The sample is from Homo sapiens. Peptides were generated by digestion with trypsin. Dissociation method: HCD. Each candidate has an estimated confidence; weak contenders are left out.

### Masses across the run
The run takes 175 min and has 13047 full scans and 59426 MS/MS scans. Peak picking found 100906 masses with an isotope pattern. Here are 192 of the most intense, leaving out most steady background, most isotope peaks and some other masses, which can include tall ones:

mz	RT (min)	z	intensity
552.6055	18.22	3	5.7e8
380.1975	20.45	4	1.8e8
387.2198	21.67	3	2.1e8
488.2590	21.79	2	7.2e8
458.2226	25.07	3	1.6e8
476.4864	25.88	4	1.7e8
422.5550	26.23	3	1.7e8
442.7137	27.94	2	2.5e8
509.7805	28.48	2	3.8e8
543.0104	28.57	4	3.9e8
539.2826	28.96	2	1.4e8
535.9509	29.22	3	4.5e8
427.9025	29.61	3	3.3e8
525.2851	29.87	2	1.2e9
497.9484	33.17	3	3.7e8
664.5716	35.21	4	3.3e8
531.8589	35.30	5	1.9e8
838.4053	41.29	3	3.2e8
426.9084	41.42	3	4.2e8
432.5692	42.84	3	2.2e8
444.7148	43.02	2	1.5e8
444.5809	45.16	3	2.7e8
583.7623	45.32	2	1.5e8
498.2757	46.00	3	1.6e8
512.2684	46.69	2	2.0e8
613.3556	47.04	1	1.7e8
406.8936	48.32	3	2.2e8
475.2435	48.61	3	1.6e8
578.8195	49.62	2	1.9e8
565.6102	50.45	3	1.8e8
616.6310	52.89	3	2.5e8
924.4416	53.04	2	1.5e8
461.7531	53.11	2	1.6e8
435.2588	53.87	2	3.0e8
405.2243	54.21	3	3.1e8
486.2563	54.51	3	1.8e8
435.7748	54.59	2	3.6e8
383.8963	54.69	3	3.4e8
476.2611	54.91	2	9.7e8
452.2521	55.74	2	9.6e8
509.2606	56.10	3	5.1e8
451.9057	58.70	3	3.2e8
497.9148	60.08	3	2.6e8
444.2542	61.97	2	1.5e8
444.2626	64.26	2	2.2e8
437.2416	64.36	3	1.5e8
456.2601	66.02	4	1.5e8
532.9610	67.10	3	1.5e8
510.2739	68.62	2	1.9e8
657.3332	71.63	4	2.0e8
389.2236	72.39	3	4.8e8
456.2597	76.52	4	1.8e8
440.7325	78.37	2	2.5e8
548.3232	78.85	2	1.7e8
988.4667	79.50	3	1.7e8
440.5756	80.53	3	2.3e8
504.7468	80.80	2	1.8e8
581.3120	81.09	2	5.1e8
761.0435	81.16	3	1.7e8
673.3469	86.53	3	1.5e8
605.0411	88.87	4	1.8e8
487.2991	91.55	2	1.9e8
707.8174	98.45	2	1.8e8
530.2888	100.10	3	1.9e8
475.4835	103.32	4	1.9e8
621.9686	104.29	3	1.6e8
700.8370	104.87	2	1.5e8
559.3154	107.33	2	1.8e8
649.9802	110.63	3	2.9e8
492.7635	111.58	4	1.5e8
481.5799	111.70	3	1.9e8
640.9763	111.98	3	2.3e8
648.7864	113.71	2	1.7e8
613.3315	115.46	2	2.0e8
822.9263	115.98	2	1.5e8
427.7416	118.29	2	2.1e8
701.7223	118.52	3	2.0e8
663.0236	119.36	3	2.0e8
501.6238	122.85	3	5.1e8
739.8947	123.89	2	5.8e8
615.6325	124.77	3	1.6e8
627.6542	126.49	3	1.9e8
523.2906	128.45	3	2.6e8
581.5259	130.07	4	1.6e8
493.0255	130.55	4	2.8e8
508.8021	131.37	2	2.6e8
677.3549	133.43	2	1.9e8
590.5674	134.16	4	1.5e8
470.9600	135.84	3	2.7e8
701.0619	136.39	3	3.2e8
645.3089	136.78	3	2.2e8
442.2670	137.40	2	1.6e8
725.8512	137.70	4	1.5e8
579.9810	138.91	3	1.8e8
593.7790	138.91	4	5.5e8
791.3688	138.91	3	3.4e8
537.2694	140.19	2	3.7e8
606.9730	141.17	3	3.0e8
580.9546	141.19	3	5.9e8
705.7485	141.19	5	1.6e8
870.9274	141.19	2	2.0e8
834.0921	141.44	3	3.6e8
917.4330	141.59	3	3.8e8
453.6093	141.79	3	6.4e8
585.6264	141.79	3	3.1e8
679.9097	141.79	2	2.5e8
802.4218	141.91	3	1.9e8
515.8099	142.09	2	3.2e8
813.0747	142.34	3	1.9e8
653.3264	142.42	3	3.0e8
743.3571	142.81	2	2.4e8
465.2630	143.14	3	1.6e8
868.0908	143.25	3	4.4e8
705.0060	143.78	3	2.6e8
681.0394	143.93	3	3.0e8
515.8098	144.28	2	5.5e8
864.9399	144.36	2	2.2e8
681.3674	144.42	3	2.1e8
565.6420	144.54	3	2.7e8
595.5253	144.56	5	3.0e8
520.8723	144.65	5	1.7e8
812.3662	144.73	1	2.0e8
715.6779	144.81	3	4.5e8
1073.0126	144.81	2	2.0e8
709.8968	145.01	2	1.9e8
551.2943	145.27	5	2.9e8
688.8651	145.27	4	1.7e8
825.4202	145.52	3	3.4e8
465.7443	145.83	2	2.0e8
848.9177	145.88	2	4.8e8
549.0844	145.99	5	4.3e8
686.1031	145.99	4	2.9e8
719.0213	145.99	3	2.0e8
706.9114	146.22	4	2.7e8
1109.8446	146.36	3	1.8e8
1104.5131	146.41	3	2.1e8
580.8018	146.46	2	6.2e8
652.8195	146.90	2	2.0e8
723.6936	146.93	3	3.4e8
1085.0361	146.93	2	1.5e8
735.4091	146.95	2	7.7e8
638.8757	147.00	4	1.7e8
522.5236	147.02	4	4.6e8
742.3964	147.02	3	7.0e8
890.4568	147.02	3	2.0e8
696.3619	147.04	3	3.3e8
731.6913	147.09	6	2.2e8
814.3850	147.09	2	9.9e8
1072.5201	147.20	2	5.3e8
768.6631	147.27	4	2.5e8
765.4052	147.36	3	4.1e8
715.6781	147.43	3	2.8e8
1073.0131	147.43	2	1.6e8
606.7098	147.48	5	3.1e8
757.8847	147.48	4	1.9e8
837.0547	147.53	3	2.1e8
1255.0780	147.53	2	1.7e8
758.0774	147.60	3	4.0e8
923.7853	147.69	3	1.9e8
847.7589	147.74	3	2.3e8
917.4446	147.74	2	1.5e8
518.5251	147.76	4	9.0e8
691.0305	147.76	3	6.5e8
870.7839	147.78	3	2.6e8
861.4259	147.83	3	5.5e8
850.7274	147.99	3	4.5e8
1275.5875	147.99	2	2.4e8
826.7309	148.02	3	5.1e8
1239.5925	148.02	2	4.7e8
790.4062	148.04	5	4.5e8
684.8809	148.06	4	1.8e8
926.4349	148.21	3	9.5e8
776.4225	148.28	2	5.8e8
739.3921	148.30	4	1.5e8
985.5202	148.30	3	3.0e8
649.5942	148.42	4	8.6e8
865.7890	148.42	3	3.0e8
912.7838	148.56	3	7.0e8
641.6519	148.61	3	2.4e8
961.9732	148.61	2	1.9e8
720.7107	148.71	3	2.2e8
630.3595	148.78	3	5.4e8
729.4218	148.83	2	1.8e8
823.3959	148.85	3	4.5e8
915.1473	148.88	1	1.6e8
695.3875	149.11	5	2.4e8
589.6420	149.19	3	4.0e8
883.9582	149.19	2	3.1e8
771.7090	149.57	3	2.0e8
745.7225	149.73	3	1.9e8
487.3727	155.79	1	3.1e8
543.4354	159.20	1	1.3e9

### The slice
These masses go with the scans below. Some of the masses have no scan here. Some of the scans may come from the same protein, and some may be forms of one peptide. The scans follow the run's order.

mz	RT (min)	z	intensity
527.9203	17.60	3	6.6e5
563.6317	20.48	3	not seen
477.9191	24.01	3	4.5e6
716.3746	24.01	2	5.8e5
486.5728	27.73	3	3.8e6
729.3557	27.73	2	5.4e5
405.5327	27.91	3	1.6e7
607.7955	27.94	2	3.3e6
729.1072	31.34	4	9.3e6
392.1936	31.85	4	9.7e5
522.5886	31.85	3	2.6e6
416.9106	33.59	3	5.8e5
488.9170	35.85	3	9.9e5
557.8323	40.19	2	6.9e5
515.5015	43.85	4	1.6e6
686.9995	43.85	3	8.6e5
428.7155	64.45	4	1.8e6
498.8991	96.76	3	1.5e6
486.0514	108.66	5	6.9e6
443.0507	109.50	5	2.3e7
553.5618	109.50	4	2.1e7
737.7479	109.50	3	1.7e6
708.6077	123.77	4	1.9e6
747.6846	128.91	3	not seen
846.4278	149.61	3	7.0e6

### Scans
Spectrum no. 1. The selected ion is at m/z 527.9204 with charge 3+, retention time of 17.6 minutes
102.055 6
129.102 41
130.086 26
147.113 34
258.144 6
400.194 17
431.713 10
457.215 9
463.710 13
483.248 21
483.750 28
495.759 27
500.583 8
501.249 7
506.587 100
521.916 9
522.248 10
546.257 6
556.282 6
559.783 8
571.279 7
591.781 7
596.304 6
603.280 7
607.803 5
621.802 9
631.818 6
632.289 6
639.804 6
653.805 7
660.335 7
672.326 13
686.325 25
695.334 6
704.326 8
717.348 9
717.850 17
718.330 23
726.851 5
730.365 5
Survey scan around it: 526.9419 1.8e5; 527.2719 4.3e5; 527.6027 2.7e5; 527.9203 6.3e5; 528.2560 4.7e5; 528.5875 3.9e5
Assignments: 147.113 is y1 | 591.781 is y10++ | 400.194 is b4 | 457.215 is b5 | 556.282 is b6 | 546.257 is b10++ | 603.280 is b11++ | 653.805 is b12++ | 718.330 is b13++ | 129.102 is y1-H2O | 130.086 is y1-NH3 | 258.144 is y2-H2O | 559.783 is y10-CH4SO++ | 704.326 is y13-H2O++ | 506.587 is p-CH4SO+++ | 521.916 is p-H2O+++ | 522.248 is p-NH3+++ | 102.055 is imm(E)
Shortlist:
#1 RGADGVMRTM(+15.99)NTEK | 0.50
#2 RGADGVM(+15.99)RTMNTEK | 0.50

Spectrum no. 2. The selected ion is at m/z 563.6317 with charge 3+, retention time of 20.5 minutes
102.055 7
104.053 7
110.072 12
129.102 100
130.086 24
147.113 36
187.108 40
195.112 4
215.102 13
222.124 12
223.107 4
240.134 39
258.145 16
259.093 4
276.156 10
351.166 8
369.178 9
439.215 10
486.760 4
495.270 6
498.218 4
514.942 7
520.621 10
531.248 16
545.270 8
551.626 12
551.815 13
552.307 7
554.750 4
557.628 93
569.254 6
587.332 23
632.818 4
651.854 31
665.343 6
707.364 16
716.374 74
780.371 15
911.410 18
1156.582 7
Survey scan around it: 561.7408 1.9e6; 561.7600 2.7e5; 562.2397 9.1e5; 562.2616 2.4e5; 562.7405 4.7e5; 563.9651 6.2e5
Assignments: 147.113 is y1 | 276.156 is y2 | 495.270 is y8++ | 551.815 is y9++ | 587.332 is y10++ | 651.854 is y11++ | 716.374 is y12++ | 520.621 is y13+++ | 258.145 is b2 | 707.364 is b12++ | 129.102 is y1-H2O | 130.086 is y1-NH3 | 486.760 is y8-NH3++ | 240.134 is b2-H2O | 369.178 is b3-H2O | 498.218 is b4-H2O | 569.254 is b5-H2O | 102.055 is a1 | 557.628 is p-H2O+++ | 259.093 is int(EE)
Shortlist:
#1 EKEEAIQRQSTLEK | 0.99

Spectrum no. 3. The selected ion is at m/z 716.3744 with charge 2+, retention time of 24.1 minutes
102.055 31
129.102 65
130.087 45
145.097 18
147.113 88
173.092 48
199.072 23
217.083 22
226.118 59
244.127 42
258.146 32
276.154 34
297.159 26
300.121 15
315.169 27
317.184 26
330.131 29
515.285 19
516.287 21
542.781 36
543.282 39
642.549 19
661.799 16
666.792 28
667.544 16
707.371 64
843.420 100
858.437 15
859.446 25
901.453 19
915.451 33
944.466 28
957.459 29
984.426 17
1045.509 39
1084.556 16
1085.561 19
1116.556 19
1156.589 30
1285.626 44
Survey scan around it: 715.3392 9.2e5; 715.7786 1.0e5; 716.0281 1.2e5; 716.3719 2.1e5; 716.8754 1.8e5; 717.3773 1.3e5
Assignments: 147.113 is y1 | 276.154 is y2 | 330.131 is b3 | 1156.589 is b10 | 1285.626 is b11 | 129.102 is y1-H2O | 130.087 is y1-NH3 | 258.146 is y2-H2O | 102.055 is a1 | 707.371 is p-H2O++
Shortlist:
#1 EEAIQRQSTLEK | 0.90

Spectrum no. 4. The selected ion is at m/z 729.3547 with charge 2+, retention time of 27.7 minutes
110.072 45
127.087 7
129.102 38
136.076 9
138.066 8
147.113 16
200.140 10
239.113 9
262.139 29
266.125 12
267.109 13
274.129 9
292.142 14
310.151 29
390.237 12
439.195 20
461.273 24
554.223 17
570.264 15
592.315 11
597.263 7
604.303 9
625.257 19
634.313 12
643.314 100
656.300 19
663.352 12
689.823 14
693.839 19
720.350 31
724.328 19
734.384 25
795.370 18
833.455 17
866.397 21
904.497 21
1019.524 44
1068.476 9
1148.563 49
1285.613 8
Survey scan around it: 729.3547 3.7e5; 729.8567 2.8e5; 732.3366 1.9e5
Assignments: 147.113 is y1 | 262.139 is y2 | 390.237 is y3 | 461.273 is y4 | 592.315 is y5 | 663.352 is y6 | 734.384 is y7 | 833.455 is y8 | 904.497 is y9 | 1019.524 is y10 | 1148.563 is y11 | 1285.613 is y12 | 643.314 is y12++ | 693.839 is y13++ | 310.151 is b3 | 439.195 is b4 | 554.223 is b5 | 625.257 is b6 | 724.328 is b7 | 795.370 is b8 | 866.397 is b9 | 1068.476 is b11 | 656.300 is b13++ | 129.102 is y1-H2O | 634.313 is y12-H2O++ | 292.142 is b3-H2O | 597.263 is a6 | 720.350 is p-H2O++ | 200.140 is int(AK) | 239.113 is int(TH) | 267.109 is int(HE) | 110.072 is imm(H)
Shortlist:
#1 ATHEDAVAAMAKDK | 0.99

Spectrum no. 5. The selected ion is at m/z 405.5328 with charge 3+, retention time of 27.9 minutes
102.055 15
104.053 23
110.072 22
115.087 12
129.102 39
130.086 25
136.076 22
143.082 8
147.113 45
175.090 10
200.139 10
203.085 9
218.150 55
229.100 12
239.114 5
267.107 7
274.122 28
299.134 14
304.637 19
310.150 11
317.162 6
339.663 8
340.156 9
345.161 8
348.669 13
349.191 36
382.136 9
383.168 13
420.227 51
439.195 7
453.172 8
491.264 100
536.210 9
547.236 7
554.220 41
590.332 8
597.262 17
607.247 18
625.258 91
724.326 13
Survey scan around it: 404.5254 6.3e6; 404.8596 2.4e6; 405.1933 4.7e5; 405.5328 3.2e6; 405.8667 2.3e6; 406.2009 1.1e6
Against scan 4, this peptide measures about 243.12 Da lighter. Recurring here: that scan's b3, b4, b5, b6, b7 and y1. Moved by the same mass: scan 4's y4 to 218.150 (y2 here), y5 to 349.191 (y3 here), y6 to 420.227 (y4 here), y7 to 491.264 (y5 here), y8 to 590.332 (y6 here).
Assignments: 147.113 is y1 | 218.150 is y2 | 349.191 is y3 | 420.227 is y4 | 491.264 is y5 | 590.332 is y6 | 310.150 is b3 | 439.195 is b4 | 554.220 is b5 | 625.258 is b6 | 724.326 is b7 | 129.102 is y1-H2O | 130.086 is y1-NH3 | 200.139 is y2-H2O | 536.210 is b5-H2O | 607.247 is b6-H2O | 597.262 is a6 | 115.087 is int(AA-CO) | 143.082 is int(AA) | 175.090 is int(AM-CO) | 203.085 is int(AM) | 239.114 is int(TH) | 267.107 is int(HE) | 274.122 is int(AAM) | 345.161 is int(AAMA) | 382.136 is int(HED) | 453.172 is int(HEDA) | 102.055 is imm(E) | 104.053 is imm(M) | 110.072 is imm(H)
Shortlist:
#1 ATHEDAVAAMAK | 0.99

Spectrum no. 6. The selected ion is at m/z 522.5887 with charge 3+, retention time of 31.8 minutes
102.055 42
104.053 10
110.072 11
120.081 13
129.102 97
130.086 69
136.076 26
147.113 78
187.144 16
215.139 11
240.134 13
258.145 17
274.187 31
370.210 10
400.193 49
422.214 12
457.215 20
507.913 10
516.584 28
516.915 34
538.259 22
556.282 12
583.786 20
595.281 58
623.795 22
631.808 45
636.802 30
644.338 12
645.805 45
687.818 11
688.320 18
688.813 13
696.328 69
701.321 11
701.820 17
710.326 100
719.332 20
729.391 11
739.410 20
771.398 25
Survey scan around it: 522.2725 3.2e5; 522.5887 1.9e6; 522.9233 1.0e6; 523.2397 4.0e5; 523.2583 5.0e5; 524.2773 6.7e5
Assignments: 147.113 is y1 | 583.786 is y10++ | 400.193 is b4 | 457.215 is b5 | 556.282 is b6 | 422.214 is b8++ | 538.259 is b10++ | 595.281 is b11++ | 645.805 is b12++ | 710.326 is b13++ | 129.102 is y1-H2O | 130.086 is y1-NH3 | 258.145 is y2-H2O | 696.328 is y13-H2O++ | 636.802 is b12-H2O++ | 701.321 is b13-H2O++ | 516.584 is p-H2O+++ | 516.915 is p-NH3+++ | 102.055 is imm(E) | 104.053 is imm(M) | 701.820 is b13-H2O++ iso1
Shortlist:
#1 RGADGVMRTMNTEK | 0.99

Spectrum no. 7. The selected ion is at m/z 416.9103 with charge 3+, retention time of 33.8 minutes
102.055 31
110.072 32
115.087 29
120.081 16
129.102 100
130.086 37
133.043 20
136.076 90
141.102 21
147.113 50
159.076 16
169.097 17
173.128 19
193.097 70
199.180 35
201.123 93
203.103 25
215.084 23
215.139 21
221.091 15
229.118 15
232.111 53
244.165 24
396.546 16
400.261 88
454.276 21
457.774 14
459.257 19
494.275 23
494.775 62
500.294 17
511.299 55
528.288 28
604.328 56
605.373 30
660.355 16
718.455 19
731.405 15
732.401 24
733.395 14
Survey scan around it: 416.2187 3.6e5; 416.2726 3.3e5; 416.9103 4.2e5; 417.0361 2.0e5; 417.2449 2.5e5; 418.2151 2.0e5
Assignments: 147.113 is y1 | 400.261 is y7++ | 457.774 is y8++ | 221.091 is b2 | 129.102 is y1-H2O | 130.086 is y1-NH3 | 193.097 is a2 | 136.076 is imm(Y)
Shortlist:
#1 GYLDPAVTRKK with an M+1 precursor | 0.75

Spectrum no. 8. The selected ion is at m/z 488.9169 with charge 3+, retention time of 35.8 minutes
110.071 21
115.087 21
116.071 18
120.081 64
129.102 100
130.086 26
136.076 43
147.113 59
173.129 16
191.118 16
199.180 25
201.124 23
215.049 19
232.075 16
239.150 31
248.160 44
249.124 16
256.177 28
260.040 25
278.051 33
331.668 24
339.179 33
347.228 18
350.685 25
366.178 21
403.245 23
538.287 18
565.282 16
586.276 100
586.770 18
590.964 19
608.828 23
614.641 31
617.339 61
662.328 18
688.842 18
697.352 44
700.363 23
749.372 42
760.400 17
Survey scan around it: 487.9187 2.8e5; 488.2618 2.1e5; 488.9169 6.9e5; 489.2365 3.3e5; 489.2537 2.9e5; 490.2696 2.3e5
Assignments: 147.113 is y1 | 248.160 is y2 | 347.228 is y3 | 760.400 is y7 | 617.339 is y11++ | 697.352 is y12++ | 232.075 is b2 | 129.102 is y1-H2O | 130.086 is y1-NH3 | 116.071 is y2-NH3++ | 201.124 is y4-NH3++ | 608.828 is y11-NH3++ | 688.842 is y12-NH3++ | 120.081 is imm(F)
Shortlist:
#1 AC(+57.02)GRFINNNAVTK | 0.99

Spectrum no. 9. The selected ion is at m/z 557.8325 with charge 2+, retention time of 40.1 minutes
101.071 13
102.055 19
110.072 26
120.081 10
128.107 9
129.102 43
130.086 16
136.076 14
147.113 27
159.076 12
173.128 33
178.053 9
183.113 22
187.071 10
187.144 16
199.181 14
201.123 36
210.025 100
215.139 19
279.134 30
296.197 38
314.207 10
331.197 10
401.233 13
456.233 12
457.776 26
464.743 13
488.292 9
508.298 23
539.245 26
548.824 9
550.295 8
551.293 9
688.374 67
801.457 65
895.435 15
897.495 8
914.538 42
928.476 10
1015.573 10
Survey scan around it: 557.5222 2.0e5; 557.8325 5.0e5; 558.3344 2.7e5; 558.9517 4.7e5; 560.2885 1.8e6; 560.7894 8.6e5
Assignments: 147.113 is y1 | 488.292 is y4 | 688.374 is y6 | 801.457 is y7 | 401.233 is y7++ | 914.538 is y8 | 457.776 is y8++ | 508.298 is y9++ | 201.123 is b2 | 314.207 is b3 | 129.102 is y1-H2O | 130.086 is y1-NH3 | 183.113 is b2-H2O | 296.197 is b3-H2O | 173.128 is a2 | 548.824 is p-H2O++ | 187.144 is int(TL-CO) | 215.139 is int(TL) | 102.055 is imm(E)
Shortlist:
#1 VTLLEANRAK | 0.99

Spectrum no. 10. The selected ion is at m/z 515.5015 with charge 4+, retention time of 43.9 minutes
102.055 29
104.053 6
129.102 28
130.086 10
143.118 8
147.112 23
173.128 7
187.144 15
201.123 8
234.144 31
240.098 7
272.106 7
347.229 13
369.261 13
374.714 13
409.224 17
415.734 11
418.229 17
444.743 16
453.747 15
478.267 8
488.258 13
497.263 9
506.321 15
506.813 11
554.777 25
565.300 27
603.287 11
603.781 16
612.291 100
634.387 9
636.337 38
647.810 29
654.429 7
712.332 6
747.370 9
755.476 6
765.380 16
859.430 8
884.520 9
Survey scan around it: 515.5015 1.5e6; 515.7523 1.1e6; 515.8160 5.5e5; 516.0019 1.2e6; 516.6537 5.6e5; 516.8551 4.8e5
Assignments: 147.112 is y1 | 234.144 is y2 | 347.229 is y3 | 478.267 is y4 | 565.300 is y5 | 636.337 is y6 | 765.380 is y7 | 369.261 is b3 | 506.321 is b4 | 374.714 is b6++ | 418.229 is b7++ | 453.747 is b8++ | 497.263 is b9++ | 554.777 is b10++ | 612.291 is b11++ | 647.810 is b12++ | 712.332 is b13++ | 129.102 is y1-H2O | 130.086 is y1-NH3 | 747.370 is y7-H2O | 409.224 is b7-H2O++ | 444.743 is b8-H2O++ | 488.258 is b9-H2O++ | 603.287 is b11-H2O++ | 603.781 is b11-NH3++ | 173.128 is int(IS-CO) | 201.123 is int(IS) | 102.055 is imm(E) | 104.053 is imm(M)
Shortlist:
#1 RLVHQNSASDDAEASMISK | 0.99

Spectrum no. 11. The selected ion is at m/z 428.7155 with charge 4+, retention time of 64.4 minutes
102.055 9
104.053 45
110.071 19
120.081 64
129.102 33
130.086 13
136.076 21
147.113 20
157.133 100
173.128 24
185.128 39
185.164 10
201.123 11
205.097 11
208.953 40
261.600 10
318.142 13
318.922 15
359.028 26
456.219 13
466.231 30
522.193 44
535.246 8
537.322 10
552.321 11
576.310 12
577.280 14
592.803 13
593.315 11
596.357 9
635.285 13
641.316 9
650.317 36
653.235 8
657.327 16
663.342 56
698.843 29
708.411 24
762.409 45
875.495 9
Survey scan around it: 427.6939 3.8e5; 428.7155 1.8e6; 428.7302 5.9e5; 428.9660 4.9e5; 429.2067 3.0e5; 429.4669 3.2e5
Assignments: none
Shortlist: none found

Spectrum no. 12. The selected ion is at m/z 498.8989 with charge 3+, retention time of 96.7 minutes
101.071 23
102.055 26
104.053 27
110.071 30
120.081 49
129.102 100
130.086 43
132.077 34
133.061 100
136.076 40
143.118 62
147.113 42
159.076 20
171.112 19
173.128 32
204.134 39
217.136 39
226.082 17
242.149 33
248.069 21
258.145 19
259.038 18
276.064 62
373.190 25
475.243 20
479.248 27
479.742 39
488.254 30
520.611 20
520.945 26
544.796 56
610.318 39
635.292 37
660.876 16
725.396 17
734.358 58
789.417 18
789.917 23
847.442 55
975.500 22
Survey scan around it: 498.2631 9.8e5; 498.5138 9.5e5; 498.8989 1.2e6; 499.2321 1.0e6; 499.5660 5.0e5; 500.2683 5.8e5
Assignments: 147.113 is y1 | 204.134 is y2 | 635.292 is y5 | 734.358 is y6 | 847.442 is y7 | 975.500 is y8 | 488.254 is y8++ | 544.796 is y9++ | 610.318 is y10++ | 276.064 is b2 | 129.102 is y1-H2O | 130.086 is y1-NH3 | 479.248 is y8-H2O++ | 479.742 is y8-NH3++ | 248.069 is a2 | 242.149 is int(LQ) | 373.190 is int(MLQ) | 101.071 is imm(Q) | 104.053 is imm(M)
Shortlist:
#1 DC(+57.02)MLQIVC(+57.02)RDGK | 0.99

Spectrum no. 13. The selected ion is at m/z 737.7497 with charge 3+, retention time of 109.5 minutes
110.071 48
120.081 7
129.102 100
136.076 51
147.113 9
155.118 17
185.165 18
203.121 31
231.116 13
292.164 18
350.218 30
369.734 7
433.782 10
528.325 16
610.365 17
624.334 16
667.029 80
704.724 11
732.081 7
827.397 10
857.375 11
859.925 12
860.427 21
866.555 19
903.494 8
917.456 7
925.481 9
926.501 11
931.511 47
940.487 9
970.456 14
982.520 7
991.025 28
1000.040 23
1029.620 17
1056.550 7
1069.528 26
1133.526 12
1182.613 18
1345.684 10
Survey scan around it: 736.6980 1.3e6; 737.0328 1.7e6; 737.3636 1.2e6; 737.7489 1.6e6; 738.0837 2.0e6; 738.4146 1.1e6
Assignments: 147.113 is y1 | 528.325 is y5 | 369.734 is y7++ | 866.555 is y8 | 433.782 is y8++ | 1029.620 is y9 | 931.511 is y16++ | 1000.040 is y17++ | 667.029 is y17+++ | 704.724 is y18+++ | 350.218 is b3 | 827.397 is b7 | 940.487 is b8 | 1069.528 is b9 | 1182.613 is b10 | 1345.684 is b11 | 129.102 is y1-H2O | 185.165 is a2 | 292.164 is int(YK) | 110.071 is imm(H) | 136.076 is imm(Y)
Shortlist:
#1 VLHGEQYLELYKPLPRAGK | 0.99

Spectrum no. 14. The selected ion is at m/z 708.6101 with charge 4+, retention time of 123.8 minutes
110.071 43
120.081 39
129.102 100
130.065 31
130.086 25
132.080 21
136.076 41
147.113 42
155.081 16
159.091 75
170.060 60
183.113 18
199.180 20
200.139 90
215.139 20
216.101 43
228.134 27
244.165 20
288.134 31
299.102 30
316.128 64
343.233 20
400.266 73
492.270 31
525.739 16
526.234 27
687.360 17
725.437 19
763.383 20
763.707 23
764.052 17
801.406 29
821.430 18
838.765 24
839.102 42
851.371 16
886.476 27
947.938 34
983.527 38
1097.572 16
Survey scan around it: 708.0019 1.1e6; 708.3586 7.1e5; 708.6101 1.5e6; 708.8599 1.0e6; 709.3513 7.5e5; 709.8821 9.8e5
Assignments: 147.113 is y1 | 886.476 is y7 | 983.527 is y8 | 492.270 is y8++ | 1097.572 is y9 | 763.383 is y18+++ | 838.765 is y20+++ | 316.128 is b2 | 129.102 is y1-H2O | 130.086 is y1-NH3 | 288.134 is a2 | 110.071 is imm(H) | 120.081 is imm(F) | 136.076 is imm(Y) | 159.091 is imm(W) | 839.102 is y20+++ iso1
Shortlist:
#1 WELIC(+57.02)DQERFQVKNPPHTYIQK with an M+2 precursor | 0.90

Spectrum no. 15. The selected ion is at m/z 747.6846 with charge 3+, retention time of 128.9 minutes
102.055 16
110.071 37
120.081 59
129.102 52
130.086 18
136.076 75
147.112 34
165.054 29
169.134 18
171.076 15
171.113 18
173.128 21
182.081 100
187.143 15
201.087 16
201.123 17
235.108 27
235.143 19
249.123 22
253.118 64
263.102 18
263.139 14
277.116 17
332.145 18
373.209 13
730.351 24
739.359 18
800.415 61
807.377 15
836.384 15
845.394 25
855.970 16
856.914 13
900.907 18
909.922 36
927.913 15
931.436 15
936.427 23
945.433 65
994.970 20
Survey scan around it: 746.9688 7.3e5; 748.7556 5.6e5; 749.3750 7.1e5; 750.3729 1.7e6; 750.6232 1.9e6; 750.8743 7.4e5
Assignments: none
Shortlist: unknown

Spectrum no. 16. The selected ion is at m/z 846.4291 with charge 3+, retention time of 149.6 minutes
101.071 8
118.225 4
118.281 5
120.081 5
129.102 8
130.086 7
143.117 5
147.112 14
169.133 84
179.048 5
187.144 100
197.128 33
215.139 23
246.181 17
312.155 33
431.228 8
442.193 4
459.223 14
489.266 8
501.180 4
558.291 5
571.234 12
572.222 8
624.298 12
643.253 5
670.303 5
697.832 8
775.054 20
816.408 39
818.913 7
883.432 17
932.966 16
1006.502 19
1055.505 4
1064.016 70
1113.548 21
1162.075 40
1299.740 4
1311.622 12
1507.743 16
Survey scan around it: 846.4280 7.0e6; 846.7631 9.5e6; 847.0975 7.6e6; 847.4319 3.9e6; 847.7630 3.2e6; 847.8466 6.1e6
Assignments: 147.112 is y1 | 246.181 is y2 | 489.266 is y4 | 816.408 is y7 | 818.913 is y13++ | 883.432 is y14++ | 932.966 is y15++ | 1006.502 is y16++ | 1064.016 is y17++ | 1113.548 is y18++ | 1162.075 is y19++ | 775.054 is y19+++ | 215.139 is b2 | 129.102 is y1-H2O | 130.086 is y1-NH3 | 1055.505 is y17-NH3++ | 197.128 is b2-H2O | 187.144 is a2 | 312.155 is int(PVD) | 442.193 is int(PTEN) | 459.223 is int(PVDF) | 558.291 is int(PVDFV) | 571.234 is int(PTENE) | 670.303 is int(PTENEV) | 120.081 is imm(F)
Shortlist:
#1 TLPVDFVEC(+57.02)LMRFLPTENEVK | 0.99

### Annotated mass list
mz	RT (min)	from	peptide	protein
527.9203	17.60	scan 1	RGADGVMRTM(+15.99)NTEK (site uncertain)	PICALM
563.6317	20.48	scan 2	EKEEAIQRQSTLEK	FMNL2
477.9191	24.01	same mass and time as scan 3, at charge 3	EEAIQRQSTLEK	FMNL2
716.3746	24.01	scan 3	EEAIQRQSTLEK	FMNL2
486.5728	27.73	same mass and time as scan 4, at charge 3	ATHEDAVAAMAKDK	HNRNPH2
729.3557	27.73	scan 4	ATHEDAVAAMAKDK	HNRNPH2
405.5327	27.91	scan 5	ATHEDAVAAMAK	HNRNPH2
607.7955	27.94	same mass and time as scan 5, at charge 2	ATHEDAVAAMAK	HNRNPH2
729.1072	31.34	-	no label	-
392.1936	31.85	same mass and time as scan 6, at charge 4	RGADGVMRTMNTEK	PICALM
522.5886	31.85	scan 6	RGADGVMRTMNTEK	PICALM
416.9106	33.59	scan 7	GYLDPAVTRKK with an M+1 precursor (uncertain)	FMNL2, if the peptide is right
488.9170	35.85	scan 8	AC(+57.02)GRFINNNAVTK	CUL1
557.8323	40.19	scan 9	VTLLEANRAK	FMNL2 (or a close relative)
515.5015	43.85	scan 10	RLVHQNSASDDAEASMISK	CUL1
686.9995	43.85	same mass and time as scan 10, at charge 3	RLVHQNSASDDAEASMISK	CUL1
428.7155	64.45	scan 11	no label	-
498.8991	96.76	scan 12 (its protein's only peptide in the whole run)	DC(+57.02)MLQIVC(+57.02)RDGK	PLEKHB2 (rests on one peptide)
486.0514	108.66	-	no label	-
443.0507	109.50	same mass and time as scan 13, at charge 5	VLHGEQYLELYKPLPRAGK	HSD17B4
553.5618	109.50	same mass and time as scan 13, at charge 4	VLHGEQYLELYKPLPRAGK	HSD17B4
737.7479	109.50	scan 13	VLHGEQYLELYKPLPRAGK	HSD17B4
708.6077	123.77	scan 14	WELIC(+57.02)DQERFQVKNPPHTYIQK with an M+2 precursor	FMNL2
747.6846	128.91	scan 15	no label	-
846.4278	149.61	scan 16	TLPVDFVEC(+57.02)LMRFLPTENEVK	FMNL2

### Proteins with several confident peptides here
- Scans 2, 3, 9, 14 and 16: 5 peptides of Formin-like protein 2 (FMNL2, Q96PY5). These scans cover residues 61-82, 457-470, 691-700 and 727-747 of its 1086 residues. 1 of the peptides could also come from a close relative. Scan 7 may belong here too.
- Scans 4 and 5: 2 peptides of Heterogeneous nuclear ribonucleoprotein H2 (HNRNPH2, P55795). These scans cover residues 336-349 of its 449 residues.
- Scans 8 and 10: 2 peptides of Cullin-1 (CUL1, Q13616). These scans cover residues 398-410 and 473-491 of its 776 residues.